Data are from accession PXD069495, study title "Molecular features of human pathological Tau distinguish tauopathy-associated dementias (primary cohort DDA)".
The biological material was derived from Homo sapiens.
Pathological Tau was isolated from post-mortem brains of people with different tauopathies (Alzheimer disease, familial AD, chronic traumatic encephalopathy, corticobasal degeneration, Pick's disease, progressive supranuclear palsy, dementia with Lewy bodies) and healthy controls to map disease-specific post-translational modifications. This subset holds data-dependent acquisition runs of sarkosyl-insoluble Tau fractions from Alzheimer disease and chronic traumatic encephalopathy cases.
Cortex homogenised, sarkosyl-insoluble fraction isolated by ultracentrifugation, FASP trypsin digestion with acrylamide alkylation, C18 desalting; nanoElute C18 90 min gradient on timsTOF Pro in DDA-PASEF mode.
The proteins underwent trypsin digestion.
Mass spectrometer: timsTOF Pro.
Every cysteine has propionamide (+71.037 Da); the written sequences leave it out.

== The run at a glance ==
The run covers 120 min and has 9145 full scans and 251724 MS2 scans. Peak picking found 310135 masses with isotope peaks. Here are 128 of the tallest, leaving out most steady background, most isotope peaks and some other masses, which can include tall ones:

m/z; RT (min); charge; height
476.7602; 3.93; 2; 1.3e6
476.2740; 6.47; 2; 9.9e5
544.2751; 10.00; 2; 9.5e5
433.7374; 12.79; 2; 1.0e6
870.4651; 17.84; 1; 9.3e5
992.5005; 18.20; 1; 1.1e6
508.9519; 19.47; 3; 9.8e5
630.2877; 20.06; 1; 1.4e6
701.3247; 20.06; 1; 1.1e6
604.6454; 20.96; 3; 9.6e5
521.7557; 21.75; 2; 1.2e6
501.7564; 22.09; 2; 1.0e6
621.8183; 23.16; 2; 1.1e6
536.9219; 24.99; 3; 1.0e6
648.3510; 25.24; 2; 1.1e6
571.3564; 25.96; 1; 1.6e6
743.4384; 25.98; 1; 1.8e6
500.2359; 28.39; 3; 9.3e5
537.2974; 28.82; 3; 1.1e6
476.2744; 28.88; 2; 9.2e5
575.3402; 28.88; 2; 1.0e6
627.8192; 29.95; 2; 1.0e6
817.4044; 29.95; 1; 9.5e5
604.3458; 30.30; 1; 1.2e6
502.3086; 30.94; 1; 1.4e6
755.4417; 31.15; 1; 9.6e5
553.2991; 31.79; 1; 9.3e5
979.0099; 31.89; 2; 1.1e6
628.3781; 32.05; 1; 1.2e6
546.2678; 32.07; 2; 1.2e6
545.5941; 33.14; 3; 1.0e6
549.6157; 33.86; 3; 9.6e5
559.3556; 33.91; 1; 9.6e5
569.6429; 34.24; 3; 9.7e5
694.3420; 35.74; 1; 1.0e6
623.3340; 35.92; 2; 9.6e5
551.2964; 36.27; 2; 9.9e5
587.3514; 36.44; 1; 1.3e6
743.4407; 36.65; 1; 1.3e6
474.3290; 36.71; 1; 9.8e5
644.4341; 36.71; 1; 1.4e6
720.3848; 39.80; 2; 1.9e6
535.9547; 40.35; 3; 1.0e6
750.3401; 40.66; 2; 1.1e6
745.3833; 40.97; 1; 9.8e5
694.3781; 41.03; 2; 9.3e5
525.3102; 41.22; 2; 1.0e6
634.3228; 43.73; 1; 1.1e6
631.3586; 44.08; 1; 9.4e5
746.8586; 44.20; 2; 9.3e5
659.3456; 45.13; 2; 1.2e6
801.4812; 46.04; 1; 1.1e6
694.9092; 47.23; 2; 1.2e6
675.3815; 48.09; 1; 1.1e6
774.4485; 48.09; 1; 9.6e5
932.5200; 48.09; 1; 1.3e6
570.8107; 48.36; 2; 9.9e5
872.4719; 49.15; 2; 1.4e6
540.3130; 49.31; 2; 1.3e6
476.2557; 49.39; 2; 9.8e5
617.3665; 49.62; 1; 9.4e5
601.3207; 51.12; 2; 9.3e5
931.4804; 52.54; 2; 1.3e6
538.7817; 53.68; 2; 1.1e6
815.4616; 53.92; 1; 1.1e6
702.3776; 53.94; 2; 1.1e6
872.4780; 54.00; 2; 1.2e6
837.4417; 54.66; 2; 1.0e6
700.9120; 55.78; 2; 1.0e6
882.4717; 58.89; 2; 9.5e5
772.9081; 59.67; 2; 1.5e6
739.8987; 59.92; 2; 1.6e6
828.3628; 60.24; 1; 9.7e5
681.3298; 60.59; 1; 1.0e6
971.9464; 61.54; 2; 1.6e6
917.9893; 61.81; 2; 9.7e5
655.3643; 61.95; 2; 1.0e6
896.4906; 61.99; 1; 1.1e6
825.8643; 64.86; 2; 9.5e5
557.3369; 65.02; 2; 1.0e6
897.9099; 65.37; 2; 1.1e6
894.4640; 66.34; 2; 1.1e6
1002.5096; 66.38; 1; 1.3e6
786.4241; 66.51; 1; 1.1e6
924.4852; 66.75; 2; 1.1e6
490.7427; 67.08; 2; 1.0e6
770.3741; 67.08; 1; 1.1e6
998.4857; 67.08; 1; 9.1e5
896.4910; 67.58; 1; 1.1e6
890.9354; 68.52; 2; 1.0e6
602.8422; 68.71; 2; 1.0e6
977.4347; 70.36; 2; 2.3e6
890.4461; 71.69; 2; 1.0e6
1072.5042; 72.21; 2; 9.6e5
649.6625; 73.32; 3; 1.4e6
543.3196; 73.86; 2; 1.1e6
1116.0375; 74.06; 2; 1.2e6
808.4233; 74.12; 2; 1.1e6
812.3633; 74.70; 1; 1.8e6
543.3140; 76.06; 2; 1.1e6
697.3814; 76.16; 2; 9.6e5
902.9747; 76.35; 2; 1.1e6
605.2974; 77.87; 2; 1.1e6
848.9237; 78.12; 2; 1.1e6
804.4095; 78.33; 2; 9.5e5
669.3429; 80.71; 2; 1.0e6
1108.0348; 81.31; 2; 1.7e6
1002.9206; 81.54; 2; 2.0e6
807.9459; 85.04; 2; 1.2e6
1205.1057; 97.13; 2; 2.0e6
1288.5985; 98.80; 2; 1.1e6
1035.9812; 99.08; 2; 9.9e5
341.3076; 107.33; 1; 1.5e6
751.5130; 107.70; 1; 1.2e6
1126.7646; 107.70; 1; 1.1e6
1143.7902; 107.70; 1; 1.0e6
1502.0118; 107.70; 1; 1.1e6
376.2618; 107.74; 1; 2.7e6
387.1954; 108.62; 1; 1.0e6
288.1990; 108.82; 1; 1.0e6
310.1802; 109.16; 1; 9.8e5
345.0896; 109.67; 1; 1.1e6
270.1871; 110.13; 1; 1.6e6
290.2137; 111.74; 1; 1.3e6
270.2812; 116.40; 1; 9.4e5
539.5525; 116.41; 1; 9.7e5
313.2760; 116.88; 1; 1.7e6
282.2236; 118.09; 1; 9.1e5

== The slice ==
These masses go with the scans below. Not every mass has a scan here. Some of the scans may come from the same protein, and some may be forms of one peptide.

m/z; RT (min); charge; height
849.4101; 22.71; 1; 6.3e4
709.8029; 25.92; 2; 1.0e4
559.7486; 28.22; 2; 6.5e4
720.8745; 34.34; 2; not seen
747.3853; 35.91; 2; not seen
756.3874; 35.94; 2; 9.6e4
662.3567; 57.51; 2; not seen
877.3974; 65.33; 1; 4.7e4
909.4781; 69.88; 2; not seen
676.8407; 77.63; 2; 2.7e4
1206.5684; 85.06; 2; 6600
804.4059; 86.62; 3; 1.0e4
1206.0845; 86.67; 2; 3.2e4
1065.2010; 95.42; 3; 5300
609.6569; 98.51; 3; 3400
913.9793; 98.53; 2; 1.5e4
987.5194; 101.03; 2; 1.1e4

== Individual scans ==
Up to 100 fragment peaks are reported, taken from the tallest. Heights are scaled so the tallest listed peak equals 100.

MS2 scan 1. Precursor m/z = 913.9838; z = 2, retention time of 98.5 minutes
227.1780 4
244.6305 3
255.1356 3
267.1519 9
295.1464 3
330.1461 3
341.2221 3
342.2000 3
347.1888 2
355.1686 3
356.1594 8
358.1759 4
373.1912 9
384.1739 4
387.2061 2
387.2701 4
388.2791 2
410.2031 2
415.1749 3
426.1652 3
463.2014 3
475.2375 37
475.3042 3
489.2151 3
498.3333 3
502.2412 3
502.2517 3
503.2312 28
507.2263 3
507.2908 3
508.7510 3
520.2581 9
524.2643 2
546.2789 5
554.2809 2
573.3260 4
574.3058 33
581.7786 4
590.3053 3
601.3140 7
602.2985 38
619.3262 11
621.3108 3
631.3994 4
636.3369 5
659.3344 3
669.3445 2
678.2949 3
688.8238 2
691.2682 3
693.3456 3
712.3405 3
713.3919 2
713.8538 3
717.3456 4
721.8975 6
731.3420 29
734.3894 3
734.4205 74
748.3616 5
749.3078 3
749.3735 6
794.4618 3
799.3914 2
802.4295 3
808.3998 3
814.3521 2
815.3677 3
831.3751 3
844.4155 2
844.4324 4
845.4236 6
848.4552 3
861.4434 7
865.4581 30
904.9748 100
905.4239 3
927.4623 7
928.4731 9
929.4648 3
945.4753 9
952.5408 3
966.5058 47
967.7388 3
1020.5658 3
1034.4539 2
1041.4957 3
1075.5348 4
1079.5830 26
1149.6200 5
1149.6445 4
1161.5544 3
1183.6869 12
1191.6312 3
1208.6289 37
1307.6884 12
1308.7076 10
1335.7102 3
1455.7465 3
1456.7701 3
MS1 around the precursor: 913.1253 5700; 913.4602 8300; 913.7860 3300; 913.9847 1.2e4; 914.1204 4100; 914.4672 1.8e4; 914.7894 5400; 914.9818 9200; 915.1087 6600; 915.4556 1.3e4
Peptide call: QPFFVELTMPYSVIR
Confidence in the match: firm, 99%
Source protein: Alpha-2-macroglobulin (A2M, P01023) (or a close relative)
Marked peaks:
parent-H2O^2: 904.9748
y6: 734.4205
y8: 966.5058
b5-NH3: 602.2985
y10: 1208.6289
y8-NH3^2: 475.2375
y7: 865.4581
b6-NH3: 731.3420
b4-NH3: 503.2312
y9: 1079.5830
y11: 1307.6884
b5: 619.3262
b4: 520.2581
b8-NH3: 945.4753
b3: 373.1912
b3-NH3: 356.1594
b5-H2O: 601.3140
b7: 861.4434
b6: 748.3616
y3: 387.2701
b9-H2O: 1075.5348
y10-NH3: 1191.6312
VEL internal: 342.2000
b4-H2O: 502.2412
TMP internal: 330.1461
b7-NH3: 844.4155

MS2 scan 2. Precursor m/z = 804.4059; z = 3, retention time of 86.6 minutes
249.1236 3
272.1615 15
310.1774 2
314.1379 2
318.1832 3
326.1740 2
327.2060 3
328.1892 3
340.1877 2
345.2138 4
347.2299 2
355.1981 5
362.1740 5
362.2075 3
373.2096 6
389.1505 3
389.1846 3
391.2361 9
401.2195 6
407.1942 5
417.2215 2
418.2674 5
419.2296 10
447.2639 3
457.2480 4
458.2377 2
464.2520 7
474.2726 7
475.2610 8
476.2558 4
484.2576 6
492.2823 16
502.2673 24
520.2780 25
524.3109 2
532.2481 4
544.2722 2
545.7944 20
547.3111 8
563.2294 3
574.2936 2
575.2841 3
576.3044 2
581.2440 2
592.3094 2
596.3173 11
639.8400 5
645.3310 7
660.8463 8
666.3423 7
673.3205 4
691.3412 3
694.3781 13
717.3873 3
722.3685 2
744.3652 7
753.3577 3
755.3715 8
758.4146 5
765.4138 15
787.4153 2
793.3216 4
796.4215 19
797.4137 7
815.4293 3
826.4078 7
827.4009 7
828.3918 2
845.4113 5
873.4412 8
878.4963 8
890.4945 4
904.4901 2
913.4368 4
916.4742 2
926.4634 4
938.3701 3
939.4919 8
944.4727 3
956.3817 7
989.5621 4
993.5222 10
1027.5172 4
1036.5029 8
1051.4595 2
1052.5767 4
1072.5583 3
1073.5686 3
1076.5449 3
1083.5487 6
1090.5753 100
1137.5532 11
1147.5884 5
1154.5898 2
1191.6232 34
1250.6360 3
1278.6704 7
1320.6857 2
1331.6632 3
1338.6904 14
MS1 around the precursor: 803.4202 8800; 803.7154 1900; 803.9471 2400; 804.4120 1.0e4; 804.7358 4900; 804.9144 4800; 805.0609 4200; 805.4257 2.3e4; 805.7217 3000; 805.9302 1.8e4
Peptide call: ETTFNSLLCPSGGEVSEELSLK
Confidence in the match: fair, 80%
Could also be: something unlisted (speculative, 20%)
Source protein: Alpha-2-macroglobulin (A2M, P01023), if the peptide is right
Marked peaks:
y10: 1090.5753
y10^2: 545.7944
y14-H2O^2: 744.3652
y13^2: 666.3423
y11: 1147.5884
y14^2: 753.3577
y13: 1331.6632
y10-H2O isotope: 1073.5686
y10-H2O: 1072.5583
y8: 904.4901
y11^2: 574.2936
y3: 347.2299
y7-H2O: 787.4153
b3-H2O: 314.1379

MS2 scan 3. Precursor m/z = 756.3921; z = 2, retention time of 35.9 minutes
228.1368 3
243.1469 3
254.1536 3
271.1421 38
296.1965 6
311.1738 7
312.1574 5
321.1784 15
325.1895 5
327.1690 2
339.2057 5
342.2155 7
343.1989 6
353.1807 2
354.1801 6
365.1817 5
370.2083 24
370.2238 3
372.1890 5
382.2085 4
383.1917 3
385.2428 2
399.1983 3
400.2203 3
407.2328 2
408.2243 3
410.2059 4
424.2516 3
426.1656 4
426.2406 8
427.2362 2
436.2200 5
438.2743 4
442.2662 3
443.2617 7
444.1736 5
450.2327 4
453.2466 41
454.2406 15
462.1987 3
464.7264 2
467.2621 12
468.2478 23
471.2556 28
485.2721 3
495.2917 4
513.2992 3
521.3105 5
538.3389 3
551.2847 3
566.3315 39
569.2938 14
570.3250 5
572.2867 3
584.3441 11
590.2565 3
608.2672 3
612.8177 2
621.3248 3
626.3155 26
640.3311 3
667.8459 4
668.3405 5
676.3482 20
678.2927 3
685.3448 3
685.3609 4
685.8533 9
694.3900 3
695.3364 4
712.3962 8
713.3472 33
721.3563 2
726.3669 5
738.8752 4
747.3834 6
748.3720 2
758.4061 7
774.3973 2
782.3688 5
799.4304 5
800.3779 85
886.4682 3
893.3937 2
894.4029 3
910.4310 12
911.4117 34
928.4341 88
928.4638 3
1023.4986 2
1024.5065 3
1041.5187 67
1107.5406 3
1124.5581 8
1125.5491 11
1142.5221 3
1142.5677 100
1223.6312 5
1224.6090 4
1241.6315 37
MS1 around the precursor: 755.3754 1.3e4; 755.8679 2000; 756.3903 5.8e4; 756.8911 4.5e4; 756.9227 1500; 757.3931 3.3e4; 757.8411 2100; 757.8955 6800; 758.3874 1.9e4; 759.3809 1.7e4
Peptide call: AAQVTIQSSGTFSSK
Confidence in the match: firm, 99%
Source protein: Alpha-2-macroglobulin (A2M, P01023)
Marked peaks:
y11: 1142.5677
y9: 928.4341
y8: 800.3779
y10: 1041.5187
b5-H2O: 453.2466
b6-H2O: 566.3315
b3: 271.1421
y12: 1241.6315
y9-NH3: 911.4117
y7: 713.3472
b5: 471.2556
y6: 626.3155
b4: 370.2083
y4: 468.2478
y13-H2O^2: 676.3482
y3: 321.1784
y5: 569.2938
y9-H2O: 910.4310
y11-NH3: 1125.5491
b6: 584.3441
y11-H2O: 1124.5581
b7: 712.3962
a4: 342.2155
a5: 443.2617
parent-H2O^2: 747.3834
TIQ internal: 343.1989
b8: 799.4304
TIQ-H2O internal: 325.1895
y12-H2O: 1223.6312
y8-H2O: 782.3688
y4-H2O: 450.2327
y12-NH3: 1224.6090
y7-H2O: 695.3364
a3: 243.1469
y13^2: 685.3448
y10-NH3: 1024.5065
y5-H2O: 551.2847
AQVT internal: 400.2203
QVTI internal: 442.2662
b7-H2O: 694.3900
b9: 886.4682
y12^2: 621.3248
y9^2: 464.7264
y12-NH3^2: 612.8177
y10-H2O: 1023.4986
b4-NH3: 353.1807

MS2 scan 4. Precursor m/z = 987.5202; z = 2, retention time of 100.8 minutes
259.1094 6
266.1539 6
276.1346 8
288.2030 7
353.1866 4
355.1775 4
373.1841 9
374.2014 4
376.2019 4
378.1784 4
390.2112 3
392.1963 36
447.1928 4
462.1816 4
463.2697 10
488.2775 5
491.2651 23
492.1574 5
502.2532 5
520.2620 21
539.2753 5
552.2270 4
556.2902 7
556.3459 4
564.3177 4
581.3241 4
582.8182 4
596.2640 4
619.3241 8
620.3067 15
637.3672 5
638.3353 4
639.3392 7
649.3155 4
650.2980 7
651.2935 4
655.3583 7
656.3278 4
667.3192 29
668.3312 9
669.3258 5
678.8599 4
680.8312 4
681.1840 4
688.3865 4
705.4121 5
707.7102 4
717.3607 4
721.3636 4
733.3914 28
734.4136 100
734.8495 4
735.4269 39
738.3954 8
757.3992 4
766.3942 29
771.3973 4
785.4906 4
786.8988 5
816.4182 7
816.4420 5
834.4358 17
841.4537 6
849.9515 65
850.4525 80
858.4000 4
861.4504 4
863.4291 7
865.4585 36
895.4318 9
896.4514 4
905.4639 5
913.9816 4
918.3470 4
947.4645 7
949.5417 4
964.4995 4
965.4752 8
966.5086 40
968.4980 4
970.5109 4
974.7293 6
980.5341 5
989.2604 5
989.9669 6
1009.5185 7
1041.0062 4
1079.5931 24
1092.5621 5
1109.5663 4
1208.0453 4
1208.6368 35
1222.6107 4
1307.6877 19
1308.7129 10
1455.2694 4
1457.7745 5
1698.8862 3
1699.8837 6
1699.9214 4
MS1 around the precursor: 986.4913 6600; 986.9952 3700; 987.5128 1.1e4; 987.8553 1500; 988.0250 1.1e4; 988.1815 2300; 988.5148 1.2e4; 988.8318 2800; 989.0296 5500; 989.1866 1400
Compared with scan 1, the neutral mass is about 147.07 Da heavier. Recurring here: scan 1's y6, y7, y8, y9, y10 and y11. Moved by the same mass: that scan's b3 to 520.2620 (b4 here), b4 to 667.3192 (b5 here), b5 to 766.3942 (b6 here), b6 to 895.4318 (b7 here).
Peptide call: FQPFFVELTMPYSVIR
Confidence in the match: firm, 99%
Source protein: Alpha-2-macroglobulin (A2M, P01023) (or a close relative)
Marked peaks:
y6: 734.4136
y14^2 isotope: 850.4525
y14^2: 849.9515
y8: 966.5086
y7: 865.4585
PFF internal: 392.1963
y10: 1208.6368
b6: 766.3942
b5: 667.3192
PFFVEL internal: 733.3914
y9: 1079.5931
PFFV internal: 491.2651
b4: 520.2620
y11: 1307.6877
PFFVE internal: 620.3067
b7: 895.4318
b3: 373.1841
b2: 276.1346
a6: 738.3954
y2: 288.2030
b5-NH3: 650.2980
b2-NH3: 259.1094
y14 isotope: 1699.8837
y15-NH3^2: 905.4639
y5: 637.3672
b5-H2O: 649.3155
y15^2: 913.9816
b10-H2O: 1222.6107
b3-H2O: 355.1775
b9: 1109.5663
y14: 1698.8862

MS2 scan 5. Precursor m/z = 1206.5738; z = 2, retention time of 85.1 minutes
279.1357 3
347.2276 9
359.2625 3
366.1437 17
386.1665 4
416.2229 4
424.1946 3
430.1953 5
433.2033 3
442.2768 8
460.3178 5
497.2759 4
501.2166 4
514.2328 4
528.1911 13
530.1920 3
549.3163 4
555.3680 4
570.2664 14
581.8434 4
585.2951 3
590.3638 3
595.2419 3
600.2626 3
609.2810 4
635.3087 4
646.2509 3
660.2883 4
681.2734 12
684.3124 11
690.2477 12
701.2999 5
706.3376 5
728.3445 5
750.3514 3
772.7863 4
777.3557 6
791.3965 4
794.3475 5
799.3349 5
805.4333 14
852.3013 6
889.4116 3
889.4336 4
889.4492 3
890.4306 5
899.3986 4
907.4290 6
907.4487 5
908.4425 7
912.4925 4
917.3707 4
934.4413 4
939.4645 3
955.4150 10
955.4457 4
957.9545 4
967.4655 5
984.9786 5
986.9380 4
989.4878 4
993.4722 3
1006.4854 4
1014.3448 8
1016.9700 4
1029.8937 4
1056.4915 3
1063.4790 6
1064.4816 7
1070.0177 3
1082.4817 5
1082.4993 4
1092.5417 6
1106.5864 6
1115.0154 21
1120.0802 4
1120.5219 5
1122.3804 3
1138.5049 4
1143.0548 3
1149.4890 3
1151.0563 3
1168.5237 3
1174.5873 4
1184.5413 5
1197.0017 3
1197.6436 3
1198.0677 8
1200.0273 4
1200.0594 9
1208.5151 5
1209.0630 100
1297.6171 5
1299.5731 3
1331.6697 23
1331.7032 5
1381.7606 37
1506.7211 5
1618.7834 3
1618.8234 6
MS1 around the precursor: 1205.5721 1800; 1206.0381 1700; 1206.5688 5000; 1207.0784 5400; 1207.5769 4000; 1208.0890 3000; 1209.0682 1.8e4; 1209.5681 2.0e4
Peptide call: ETTFN[+0.9840]SLLCPSGGEVSEELSLK
Confidence in the match: tentative, 60%
Could also be: something unlisted (tentative, 40%)
Source protein: Alpha-2-macroglobulin (A2M, P01023), if the peptide is right
Marked peaks:
y13: 1331.6697
y7: 805.4333
b6: 681.2734
y3: 347.2276
parent-NH3^2: 1198.0677
b9-NH3: 1064.4816
b9-H2O: 1063.4790
y4: 460.3178
b8: 907.4487
y18^2: 967.4655
b8-NH3: 890.4306
b7: 794.3475
b8-H2O: 889.4336
y15: 1618.7834

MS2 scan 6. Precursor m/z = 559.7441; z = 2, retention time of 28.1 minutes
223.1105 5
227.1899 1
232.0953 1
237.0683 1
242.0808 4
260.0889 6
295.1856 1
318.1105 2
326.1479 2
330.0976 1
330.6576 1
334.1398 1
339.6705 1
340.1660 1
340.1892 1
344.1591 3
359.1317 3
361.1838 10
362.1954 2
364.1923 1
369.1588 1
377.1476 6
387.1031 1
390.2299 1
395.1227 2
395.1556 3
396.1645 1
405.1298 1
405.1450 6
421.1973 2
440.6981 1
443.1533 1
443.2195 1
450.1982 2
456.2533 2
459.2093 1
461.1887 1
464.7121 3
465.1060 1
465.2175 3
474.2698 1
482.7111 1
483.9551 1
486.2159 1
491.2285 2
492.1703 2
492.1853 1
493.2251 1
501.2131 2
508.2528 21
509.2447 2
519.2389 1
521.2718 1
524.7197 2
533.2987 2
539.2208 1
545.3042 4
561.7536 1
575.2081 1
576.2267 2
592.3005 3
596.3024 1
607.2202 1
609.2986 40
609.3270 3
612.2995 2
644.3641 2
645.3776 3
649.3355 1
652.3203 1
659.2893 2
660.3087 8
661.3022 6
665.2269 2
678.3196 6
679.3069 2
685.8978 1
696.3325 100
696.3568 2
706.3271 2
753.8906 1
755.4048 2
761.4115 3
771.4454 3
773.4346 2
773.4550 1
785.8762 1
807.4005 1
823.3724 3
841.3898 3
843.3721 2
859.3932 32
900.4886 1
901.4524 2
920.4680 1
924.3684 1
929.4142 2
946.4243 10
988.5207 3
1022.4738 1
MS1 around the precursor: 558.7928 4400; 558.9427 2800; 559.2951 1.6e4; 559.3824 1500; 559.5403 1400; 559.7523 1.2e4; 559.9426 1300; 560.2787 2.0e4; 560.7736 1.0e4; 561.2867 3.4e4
Peptide call: DGSYSTFGER
Confidence in the match: firm, 99%
Source protein: Alpha-2-macroglobulin (A2M, P01023) (or a close relative)
Marked peaks:
y6: 696.3325
y5: 609.2986
y7: 859.3932
y4: 508.2528
y3: 361.1838
y8: 946.4243
y6-H2O: 678.3196
b3: 260.0889
b4-H2O: 405.1450
b3-H2O: 242.0808
y7-H2O: 841.3898
y3-NH3: 344.1591
GSYS internal: 395.1556
y8-H2O^2 isotope: 465.2175
y8-H2O^2: 464.7121
y7-H2O^2: 421.1973
b5-H2O: 492.1703
y6-NH3: 679.3069
y4-NH3: 491.2285
y8-NH3: 929.4142
y6-H2O^2: 339.6705
a3: 232.0953
FGE internal: 334.1398
y9-H2O^2: 493.2251

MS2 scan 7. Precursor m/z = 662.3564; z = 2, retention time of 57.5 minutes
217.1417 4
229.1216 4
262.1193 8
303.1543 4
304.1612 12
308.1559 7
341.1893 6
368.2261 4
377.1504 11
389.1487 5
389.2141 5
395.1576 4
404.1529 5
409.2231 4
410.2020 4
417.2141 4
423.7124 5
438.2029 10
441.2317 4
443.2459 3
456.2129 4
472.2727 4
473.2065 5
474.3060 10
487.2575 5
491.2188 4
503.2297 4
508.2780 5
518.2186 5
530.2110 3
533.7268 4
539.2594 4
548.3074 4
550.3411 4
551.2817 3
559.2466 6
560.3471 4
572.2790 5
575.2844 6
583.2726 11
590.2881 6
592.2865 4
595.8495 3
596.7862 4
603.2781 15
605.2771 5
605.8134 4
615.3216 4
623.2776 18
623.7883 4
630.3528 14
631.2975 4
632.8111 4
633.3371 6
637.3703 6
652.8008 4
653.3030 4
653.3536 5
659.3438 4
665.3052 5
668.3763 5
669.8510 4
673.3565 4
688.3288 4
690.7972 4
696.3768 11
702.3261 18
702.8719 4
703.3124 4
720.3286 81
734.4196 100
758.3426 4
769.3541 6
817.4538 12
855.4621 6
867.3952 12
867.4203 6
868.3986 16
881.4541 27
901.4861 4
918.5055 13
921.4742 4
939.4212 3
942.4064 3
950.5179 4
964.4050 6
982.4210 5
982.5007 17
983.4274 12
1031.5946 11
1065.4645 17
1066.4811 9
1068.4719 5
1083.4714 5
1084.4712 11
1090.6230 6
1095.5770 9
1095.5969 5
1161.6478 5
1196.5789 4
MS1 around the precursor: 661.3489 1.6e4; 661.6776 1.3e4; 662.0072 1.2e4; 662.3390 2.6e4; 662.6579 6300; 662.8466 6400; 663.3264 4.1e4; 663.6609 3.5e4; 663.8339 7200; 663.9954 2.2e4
Peptide call: VELTM[+15.9949]PYSVIR
Confidence in the match: firm, 99%
Source protein: Alpha-2-macroglobulin (A2M, P01023) (or a close relative)
Marked peaks:
y6: 734.4196
y7: 881.4541
y8: 982.5007
parent-CH4SO^2: 630.3528
y8-CH4SO: 918.5055
y7-CH4SO: 817.4538
y9-CH4SO: 1031.5946
y4: 474.3060
y9: 1095.5770
b5: 590.2881
y5: 637.3703
b5-H2O: 572.2790
parent-H2O^2: 653.3536
b2: 229.1216
y7^2: 441.2317
ELTM[+15.9949] internal: 491.2188
y9^2: 548.3074
b4: 443.2459

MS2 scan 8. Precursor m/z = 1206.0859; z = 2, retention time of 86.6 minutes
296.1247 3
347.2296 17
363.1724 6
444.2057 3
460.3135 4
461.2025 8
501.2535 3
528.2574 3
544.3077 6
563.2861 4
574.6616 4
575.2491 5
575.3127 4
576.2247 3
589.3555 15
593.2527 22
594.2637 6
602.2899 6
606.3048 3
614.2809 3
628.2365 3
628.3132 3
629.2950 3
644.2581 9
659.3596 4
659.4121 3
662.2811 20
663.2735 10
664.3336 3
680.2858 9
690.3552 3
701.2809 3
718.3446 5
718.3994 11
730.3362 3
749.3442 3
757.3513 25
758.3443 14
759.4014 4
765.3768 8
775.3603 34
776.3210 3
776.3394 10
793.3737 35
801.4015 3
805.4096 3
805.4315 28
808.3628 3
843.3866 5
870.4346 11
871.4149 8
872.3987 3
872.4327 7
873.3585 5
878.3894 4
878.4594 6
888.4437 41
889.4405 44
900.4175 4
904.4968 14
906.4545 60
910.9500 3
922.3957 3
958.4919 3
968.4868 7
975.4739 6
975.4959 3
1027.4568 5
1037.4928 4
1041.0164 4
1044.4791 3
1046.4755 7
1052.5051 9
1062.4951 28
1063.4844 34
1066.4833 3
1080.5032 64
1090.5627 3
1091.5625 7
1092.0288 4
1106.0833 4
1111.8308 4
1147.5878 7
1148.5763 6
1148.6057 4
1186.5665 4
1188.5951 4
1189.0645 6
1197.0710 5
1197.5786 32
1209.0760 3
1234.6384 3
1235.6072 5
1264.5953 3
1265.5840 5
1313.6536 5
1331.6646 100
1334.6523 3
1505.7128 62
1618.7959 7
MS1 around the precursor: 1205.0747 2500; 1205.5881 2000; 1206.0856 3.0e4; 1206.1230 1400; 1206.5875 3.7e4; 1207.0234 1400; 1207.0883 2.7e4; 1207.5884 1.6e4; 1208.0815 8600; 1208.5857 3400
Peptide call: ETTFNSLLCPSGGEVSEELSLK
Confidence in the match: firm, 99%
Source protein: Alpha-2-macroglobulin (A2M, P01023)
Marked peaks:
y13: 1331.6646
b9: 1080.5032
y14: 1505.7128
b8: 906.4545
b8-NH3: 889.4405
b8-H2O: 888.4437
b7: 793.3737
b7-H2O: 775.3603
b9-NH3: 1063.4844
parent-NH3^2: 1197.5786
y7: 805.4315
b9-H2O: 1062.4951
b5: 593.2527
b6-H2O: 662.2811
y3: 347.2296
y5: 589.3555
y8: 904.4968
y6: 718.3994
b7-NH3: 776.3394
b6: 680.2858
a9: 1052.5051
b4-H2O: 461.2025
a7: 765.3768
y15: 1618.7959
y11: 1147.5878
a8: 878.4594
parent-H2O^2: 1197.0710
y13-H2O: 1313.6536
b5-H2O: 575.2491
y4: 460.3135
y10: 1090.5627
b5-NH3: 576.2247
b11: 1264.5953

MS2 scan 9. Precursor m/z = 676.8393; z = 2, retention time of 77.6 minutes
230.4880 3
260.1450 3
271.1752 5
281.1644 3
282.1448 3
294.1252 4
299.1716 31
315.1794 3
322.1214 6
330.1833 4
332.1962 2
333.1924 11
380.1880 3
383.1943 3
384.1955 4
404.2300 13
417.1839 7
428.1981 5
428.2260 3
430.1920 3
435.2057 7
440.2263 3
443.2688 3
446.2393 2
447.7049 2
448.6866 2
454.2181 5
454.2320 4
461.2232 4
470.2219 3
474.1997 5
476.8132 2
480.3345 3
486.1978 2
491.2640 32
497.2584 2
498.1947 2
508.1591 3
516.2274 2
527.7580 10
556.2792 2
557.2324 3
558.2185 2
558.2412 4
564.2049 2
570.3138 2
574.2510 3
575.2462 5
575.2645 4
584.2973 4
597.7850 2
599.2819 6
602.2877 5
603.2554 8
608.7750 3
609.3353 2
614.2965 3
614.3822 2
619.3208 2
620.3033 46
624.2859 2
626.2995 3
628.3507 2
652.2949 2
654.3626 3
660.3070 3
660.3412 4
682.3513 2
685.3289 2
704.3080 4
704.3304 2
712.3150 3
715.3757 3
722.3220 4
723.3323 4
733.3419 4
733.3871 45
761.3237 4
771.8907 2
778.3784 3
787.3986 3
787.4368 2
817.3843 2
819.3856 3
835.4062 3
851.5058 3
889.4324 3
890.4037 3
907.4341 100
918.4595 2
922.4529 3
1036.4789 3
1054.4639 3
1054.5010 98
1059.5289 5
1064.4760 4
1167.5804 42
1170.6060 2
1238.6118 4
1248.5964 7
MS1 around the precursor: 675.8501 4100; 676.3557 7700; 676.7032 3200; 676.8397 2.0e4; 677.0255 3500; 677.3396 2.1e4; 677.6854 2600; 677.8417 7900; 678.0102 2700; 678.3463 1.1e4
Peptide call: NALFCLESAWK
Confidence in the match: firm, 99%
Source protein: Alpha-2-macroglobulin (A2M, P01023)
Marked peaks:
y7: 907.4341
y8: 1054.5010
y5: 620.3033
y6: 733.3871
y9: 1167.5804
y4: 491.2640
b3: 299.1716
y3: 404.2300
y2: 333.1924
y8^2: 527.7580
b5-NH3: 603.2554
LFC internal: 435.2057
FC internal: 322.1214
y7^2: 454.2181
ESAW internal: 474.1997
a3: 271.1752
y5-H2O: 602.2877
FC-CO internal: 294.1252
y10: 1238.6118
y9^2: 584.2973
y7-NH3: 890.4037
b3-H2O: 281.1644
y6-H2O: 715.3757
b3-NH3: 282.1448
y2-H2O: 315.1794
b4-H2O: 428.2260
b4: 446.2393
ALF internal: 332.1962

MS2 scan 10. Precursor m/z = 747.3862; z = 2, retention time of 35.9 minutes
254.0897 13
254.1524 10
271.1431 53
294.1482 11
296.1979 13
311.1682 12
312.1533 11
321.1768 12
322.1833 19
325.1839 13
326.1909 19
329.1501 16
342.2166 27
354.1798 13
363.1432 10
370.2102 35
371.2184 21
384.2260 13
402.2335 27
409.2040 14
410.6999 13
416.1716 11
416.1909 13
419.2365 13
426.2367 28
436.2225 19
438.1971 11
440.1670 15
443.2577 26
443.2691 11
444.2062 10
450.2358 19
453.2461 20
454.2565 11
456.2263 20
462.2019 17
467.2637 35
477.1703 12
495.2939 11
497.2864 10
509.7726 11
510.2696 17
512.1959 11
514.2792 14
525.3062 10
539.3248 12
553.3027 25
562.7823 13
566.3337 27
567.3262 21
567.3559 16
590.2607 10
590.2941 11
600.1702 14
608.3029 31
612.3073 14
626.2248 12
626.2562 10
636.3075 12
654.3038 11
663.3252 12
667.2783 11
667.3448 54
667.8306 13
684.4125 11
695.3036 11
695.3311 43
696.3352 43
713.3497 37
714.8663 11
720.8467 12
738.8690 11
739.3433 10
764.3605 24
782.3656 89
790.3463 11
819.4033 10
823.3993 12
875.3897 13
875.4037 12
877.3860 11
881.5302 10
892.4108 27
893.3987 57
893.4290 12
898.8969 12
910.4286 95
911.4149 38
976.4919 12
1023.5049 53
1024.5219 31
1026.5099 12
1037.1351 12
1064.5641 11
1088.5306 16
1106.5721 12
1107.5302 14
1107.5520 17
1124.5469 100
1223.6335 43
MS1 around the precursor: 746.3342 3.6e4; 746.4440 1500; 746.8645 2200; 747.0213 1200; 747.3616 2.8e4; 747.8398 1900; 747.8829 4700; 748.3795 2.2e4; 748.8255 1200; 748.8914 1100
Peptide call: AAQVTIQSSGT[-18.0106]FSSK
Confidence in the match: tentative, 40%
Could also be: AAQVTIQSSGTFS[-18.0106]SK (speculative, 20%); AAQVTIQSSGTFSS[-18.0106]K (speculative, 20%); something unlisted (speculative, 20%)
Source protein: Alpha-2-macroglobulin (A2M, P01023), if the peptide is right
Marked peaks under the best match:
y11: 1124.5469
y9: 910.4286
y8: 782.3656
y9-NH3: 893.3987
y13-H2O^2: 667.3448
b3: 271.1431
y10: 1023.5049
y12: 1223.6335
y7: 695.3311
b4: 370.2102
y6: 608.3029
y9-H2O: 892.4108
b6-H2O: 566.3337
y8-H2O: 764.3605
b5-H2O: 453.2461
y4-H2O: 450.2358
y12^2: 612.3073
y11-NH3: 1107.5302
y13-NH3^2: 667.8306
y11^2: 562.7823
y3: 321.1768
b11: 1026.5099
parent-NH3^2: 738.8690
y6-H2O: 590.2941

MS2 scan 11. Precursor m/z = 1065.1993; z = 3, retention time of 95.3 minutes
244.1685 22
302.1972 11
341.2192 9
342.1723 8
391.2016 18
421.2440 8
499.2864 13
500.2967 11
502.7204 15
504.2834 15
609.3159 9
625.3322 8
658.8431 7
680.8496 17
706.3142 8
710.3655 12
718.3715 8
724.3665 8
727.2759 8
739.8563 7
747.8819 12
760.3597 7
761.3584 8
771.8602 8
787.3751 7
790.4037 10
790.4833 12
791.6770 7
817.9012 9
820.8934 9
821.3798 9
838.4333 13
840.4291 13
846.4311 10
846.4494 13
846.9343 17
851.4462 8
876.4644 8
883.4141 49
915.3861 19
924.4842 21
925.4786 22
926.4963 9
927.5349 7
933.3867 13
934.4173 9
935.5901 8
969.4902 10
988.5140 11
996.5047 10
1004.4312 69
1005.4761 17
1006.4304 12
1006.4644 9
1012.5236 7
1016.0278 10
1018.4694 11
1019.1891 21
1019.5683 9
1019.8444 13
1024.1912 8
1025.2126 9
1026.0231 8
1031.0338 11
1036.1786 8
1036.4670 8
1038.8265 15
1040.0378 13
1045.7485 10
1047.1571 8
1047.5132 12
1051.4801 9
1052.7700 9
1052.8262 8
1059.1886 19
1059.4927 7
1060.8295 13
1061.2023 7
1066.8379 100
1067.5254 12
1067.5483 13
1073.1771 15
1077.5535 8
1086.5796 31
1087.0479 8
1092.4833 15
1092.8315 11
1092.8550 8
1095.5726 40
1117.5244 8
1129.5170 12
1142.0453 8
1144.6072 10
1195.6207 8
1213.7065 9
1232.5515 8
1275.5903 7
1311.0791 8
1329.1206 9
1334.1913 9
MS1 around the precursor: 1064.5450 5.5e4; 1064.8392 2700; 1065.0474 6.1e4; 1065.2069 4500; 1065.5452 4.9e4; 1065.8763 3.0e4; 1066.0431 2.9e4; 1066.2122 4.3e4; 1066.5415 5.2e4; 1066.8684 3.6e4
Peptide call: unidentified

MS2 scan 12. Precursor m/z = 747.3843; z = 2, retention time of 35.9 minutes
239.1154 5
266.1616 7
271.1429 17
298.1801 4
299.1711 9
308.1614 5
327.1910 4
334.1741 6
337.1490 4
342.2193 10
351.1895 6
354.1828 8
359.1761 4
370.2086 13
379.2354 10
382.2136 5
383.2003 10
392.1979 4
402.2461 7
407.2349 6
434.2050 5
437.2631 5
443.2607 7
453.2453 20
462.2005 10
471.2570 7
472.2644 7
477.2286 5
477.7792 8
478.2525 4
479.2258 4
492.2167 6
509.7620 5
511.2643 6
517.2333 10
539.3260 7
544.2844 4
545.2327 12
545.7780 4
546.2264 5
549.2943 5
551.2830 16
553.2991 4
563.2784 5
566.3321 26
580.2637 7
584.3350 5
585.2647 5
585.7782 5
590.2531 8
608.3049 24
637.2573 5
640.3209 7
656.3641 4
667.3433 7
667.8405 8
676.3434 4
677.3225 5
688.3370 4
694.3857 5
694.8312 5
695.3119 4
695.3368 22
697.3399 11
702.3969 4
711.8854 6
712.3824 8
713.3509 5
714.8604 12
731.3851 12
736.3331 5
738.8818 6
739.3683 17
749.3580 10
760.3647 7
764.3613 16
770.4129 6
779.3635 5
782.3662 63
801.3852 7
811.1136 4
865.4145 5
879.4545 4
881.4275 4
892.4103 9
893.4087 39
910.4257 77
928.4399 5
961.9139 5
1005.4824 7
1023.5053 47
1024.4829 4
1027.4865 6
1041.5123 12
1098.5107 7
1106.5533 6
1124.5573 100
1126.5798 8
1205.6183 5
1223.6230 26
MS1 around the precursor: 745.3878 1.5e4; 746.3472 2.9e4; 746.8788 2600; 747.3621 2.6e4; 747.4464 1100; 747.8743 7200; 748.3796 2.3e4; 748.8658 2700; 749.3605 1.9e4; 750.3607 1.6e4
Peptide call: AAQVTIQSSGT[-18.0106]FSSK
Confidence in the match: speculative, 30%
Could also be: AAQVTIQSSGTFS[-18.0106]SK (speculative, 30%); AAQVTIQSSGTFSS[-18.0106]K (speculative, 30%)
Source protein: Alpha-2-macroglobulin (A2M, P01023)
Marked peaks under the best match:
y11: 1124.5573
y9: 910.4257
y8: 782.3662
y10: 1023.5053
y9-NH3: 893.4087
y12: 1223.6230
b6-H2O: 566.3321
y6: 608.3049
y7: 695.3368
b5-H2O: 453.2453
b3: 271.1429
y8-H2O: 764.3613
y5: 551.2830
b4: 370.2086
y9-H2O: 892.4103
AQV internal: 299.1711
y13-NH3^2: 667.8405
a5: 443.2607
y13-H2O^2: 667.3433
b5: 471.2570
y11-H2O: 1106.5533
b7-H2O: 694.3857
b6: 584.3350
y7-H2O: 677.3225
y12-H2O: 1205.6183
y13^2: 676.3434

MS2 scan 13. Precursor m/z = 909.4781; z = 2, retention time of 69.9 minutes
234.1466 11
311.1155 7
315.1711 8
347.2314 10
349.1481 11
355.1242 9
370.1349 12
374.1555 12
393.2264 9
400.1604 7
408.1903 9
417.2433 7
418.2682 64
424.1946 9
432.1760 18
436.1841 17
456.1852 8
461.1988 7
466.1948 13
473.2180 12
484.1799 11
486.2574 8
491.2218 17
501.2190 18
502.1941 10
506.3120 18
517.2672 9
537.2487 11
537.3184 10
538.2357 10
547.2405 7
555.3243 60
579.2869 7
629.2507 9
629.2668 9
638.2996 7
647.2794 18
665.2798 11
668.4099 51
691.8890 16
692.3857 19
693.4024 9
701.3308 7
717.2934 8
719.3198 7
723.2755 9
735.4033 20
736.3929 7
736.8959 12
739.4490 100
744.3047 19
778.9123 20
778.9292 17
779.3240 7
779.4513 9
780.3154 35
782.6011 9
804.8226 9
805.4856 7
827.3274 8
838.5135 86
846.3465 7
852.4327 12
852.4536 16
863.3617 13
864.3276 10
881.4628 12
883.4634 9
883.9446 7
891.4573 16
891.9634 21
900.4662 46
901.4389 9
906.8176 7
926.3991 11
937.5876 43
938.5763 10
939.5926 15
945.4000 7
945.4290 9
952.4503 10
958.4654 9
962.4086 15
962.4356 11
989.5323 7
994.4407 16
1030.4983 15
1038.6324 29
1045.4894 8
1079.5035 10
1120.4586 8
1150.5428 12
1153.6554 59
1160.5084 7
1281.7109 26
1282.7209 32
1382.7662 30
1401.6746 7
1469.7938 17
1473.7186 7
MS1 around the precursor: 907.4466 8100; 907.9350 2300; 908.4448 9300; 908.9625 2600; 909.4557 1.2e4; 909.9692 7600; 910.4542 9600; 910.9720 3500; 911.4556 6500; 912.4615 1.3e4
Peptide call: GGFSSTQDTVVALHALSK
Confidence in the match: firm, 99%
Source protein: Alpha-2-macroglobulin (A2M, P01023)
Marked peaks:
y7: 739.4490
y8: 838.5135
y4: 418.2682
y5: 555.3243
y11: 1153.6554
y6: 668.4099
parent-H2O^2: 900.4662
y9: 937.5876
b8: 780.3154
y12 isotope: 1282.7209
y13: 1382.7662
y10: 1038.6324
y12: 1281.7109
y14^2: 735.4033
y15^2: 778.9123
y13^2 isotope: 692.3857
STQD internal: 432.1760
b7-H2O: 647.2794
y14: 1469.7938
b5: 436.1841
y13^2: 691.8890
y16^2: 852.4536
b10-H2O: 962.4086
b9-H2O: 863.3617
b12: 1150.5428
y2: 234.1466
b7: 665.2798
b4: 349.1481
y3: 347.2314
b11: 1079.5035
y5-H2O: 537.3184
b9-NH3: 864.3276
ALHA internal: 393.2264
a5: 408.1903

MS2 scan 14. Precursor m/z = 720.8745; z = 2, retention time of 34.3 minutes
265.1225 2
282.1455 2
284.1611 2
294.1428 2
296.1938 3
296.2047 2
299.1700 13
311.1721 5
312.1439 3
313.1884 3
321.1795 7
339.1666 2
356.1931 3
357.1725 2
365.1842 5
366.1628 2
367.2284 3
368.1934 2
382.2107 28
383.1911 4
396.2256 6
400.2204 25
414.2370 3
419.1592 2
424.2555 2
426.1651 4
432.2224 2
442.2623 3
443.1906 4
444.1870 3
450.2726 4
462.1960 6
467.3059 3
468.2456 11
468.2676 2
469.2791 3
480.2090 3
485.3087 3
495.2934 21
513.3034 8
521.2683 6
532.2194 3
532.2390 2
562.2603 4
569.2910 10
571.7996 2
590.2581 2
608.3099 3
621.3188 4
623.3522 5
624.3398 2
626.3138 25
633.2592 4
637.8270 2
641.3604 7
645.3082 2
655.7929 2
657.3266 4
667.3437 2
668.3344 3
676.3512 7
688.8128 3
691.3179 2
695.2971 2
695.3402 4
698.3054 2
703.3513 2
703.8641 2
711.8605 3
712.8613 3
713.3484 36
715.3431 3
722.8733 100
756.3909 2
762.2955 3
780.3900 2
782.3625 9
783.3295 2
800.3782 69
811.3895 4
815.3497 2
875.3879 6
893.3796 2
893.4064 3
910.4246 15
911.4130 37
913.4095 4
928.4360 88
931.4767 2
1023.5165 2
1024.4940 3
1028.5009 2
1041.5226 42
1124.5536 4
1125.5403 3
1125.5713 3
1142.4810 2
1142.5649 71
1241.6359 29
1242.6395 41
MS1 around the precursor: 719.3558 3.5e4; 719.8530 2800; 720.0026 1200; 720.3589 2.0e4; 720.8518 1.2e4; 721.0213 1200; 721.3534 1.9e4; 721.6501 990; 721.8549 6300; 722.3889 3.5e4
Against scan 3, this peptide measures about 71.04 Da lighter. The peaks in common include that scan's y6, y7, y8, y9, y10, y11, y12 and y12^2. Shifted by that mass: that scan's b4 to 299.1700 (b3 here), b5 to 400.2204 (b4 here), b6 to 513.3034 (b5 here), b7 to 641.3604 (b6 here).
Peptide call: AQVTIQSSGTFSSK
Confidence in the match: firm, 99%
Source protein: Alpha-2-macroglobulin (A2M, P01023)
Marked peaks:
y9: 928.4360
y11: 1142.5649
y8: 800.3782
y10: 1041.5226
y12 isotope: 1242.6395
y9-NH3: 911.4130
y7: 713.3484
y12: 1241.6359
b4-H2O: 382.2107
b4: 400.2204
y6: 626.3138
b5-H2O: 495.2934
y9-H2O: 910.4246
b3: 299.1700
y4: 468.2456
y5: 569.2910
y8-H2O: 782.3625
b5: 513.3034
b6: 641.3604
y3: 321.1795
y13-H2O^2: 676.3512
y10^2: 521.2683
b6-H2O: 623.3522
y11-H2O: 1124.5536
y12^2: 621.3188
b4-NH3: 383.1911
y7-H2O: 695.3402
y10-NH3: 1024.4940
y6-H2O: 608.3099
y11-NH3: 1125.5403
QVTI internal: 442.2623
parent-H2O^2: 711.8605
a5: 485.3087
y10-H2O: 1023.5165
b3-NH3: 282.1455
y7^2: 357.1725
b6-NH3: 624.3398

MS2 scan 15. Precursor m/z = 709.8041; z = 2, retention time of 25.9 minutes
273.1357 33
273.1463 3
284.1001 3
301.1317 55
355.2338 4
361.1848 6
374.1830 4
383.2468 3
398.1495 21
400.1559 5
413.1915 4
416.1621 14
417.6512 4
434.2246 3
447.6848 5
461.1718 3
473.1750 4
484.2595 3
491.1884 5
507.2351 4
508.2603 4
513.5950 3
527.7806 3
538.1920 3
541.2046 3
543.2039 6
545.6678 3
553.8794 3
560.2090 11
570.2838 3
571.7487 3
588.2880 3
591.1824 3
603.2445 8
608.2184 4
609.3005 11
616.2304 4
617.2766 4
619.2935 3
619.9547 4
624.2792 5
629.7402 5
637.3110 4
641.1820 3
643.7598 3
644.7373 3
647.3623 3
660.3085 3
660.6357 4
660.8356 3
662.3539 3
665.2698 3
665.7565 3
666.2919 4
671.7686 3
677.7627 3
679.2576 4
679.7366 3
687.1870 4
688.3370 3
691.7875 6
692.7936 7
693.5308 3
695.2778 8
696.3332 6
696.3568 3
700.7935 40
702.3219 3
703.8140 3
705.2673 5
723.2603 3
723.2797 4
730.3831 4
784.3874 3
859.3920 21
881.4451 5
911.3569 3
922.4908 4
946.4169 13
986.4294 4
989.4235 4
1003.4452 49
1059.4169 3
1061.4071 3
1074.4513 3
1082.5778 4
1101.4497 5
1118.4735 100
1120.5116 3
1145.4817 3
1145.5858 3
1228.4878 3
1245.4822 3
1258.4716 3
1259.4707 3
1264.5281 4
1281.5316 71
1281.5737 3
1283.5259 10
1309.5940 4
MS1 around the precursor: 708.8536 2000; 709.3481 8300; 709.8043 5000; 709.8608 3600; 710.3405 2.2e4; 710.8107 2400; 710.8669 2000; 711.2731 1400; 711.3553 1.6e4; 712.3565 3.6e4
Compared with scan 6, this peptide measures about 300.12 Da heavier. Recurring here: scan 6's y3, y4, y5, y6, y7 and y8. Shifted by that mass: that scan's b3 to 560.2090 (b5 here).
Peptide call: HYDGSYSTFGER
Confidence in the match: firm, 99%
Source protein: Alpha-2-macroglobulin (A2M, P01023)
Marked peaks:
y10: 1118.4735
y11: 1281.5316
b2: 301.1317
y9: 1003.4452
parent-H2O^2: 700.7935
a2: 273.1357
b3-H2O: 398.1495
y7: 859.3920
b3: 416.1621
y8: 946.4169
y5: 609.3005
b5: 560.2090
a6: 695.2778
y6: 696.3332
y3: 361.1848
y10-NH3: 1101.4497
b6-H2O: 705.2673
b4: 473.1750
b6: 723.2797
y11-NH3: 1264.5281
y4: 508.2603
y9-NH3: 986.4294
b8: 911.3569

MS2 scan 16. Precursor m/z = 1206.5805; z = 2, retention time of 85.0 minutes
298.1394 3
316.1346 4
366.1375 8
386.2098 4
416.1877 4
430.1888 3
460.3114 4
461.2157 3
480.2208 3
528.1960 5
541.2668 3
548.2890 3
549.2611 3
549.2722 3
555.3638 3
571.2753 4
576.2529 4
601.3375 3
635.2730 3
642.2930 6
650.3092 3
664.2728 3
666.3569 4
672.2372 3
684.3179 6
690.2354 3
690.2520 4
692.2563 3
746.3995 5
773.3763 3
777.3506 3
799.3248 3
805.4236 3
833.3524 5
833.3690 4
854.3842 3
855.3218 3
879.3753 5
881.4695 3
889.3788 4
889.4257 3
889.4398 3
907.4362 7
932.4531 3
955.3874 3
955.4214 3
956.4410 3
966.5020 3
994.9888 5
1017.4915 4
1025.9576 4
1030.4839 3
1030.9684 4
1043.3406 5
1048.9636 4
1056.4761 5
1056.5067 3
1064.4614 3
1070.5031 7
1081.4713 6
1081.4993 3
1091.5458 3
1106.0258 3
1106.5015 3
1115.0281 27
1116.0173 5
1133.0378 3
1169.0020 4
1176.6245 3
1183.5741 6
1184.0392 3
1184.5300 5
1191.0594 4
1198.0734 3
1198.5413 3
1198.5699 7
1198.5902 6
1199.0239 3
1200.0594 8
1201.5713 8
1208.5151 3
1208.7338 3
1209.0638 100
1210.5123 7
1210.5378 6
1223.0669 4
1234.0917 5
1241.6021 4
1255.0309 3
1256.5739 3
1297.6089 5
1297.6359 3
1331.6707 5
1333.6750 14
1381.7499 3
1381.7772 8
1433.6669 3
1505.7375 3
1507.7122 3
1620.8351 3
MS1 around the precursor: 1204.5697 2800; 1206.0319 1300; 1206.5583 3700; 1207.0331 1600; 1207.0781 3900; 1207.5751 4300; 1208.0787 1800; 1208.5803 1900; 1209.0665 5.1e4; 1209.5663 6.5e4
Peptide call: ETTFN[+0.9840]SLLCPSGGEVSEELSLK
Confidence in the match: speculative, 30%
Could also be: something unlisted (fair, 70%)
Source protein: Alpha-2-macroglobulin (A2M, P01023), if the peptide is right
Marked peaks:
b8: 907.4362
parent-NH3^2 isotope: 1198.5699
y13: 1331.6707
y4: 460.3114
y20^2: 1091.5458
y14: 1505.7375
y7: 805.4236
b9-NH3: 1064.4614
y21-H2O^2: 1133.0378
b8-H2O: 889.4257
b9: 1081.4993
parent-NH3^2: 1198.0734

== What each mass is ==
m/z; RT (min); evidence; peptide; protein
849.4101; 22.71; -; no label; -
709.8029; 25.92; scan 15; HYDGSYSTFGER; A2M
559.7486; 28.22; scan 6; DGSYSTFGER; A2M (or a close relative)
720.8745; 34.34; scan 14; AQVTIQSSGTFSSK; A2M
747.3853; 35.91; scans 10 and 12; AAQVTIQSSGT[-18.0106]FSSK (only a guess); A2M, if the peptide is right
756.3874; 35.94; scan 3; AAQVTIQSSGTFSSK; A2M
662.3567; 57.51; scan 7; VELTM[+15.9949]PYSVIR; A2M (or a close relative)
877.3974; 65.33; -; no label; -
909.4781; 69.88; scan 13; GGFSSTQDTVVALHALSK; A2M
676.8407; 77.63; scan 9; NALFCLESAWK; A2M
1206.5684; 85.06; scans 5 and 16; ETTFN[+0.9840]SLLCPSGGEVSEELSLK (uncertain); A2M, if the peptide is right
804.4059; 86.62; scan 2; ETTFNSLLCPSGGEVSEELSLK (uncertain); A2M, if the peptide is right
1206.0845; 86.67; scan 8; ETTFNSLLCPSGGEVSEELSLK; A2M
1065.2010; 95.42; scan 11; no label; -
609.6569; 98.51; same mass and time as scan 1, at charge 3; QPFFVELTMPYSVIR; A2M (or a close relative)
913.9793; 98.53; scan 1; QPFFVELTMPYSVIR; A2M (or a close relative)
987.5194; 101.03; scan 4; FQPFFVELTMPYSVIR; A2M (or a close relative)

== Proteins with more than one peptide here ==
- Scans 1, 3, 4, 6, 7, 8, 9, 12, 13, 14 and 15: 10 peptides of Alpha-2-macroglobulin (A2M, P01023). These scans cover residues 789-804, 913-934, 1020-1031, 1123-1133, 1246-1263 and 1275-1289 of its 1474 residues. 4 of the peptides could also come from a close relative. Scans 2, 5, 10 and 16 may belong here too.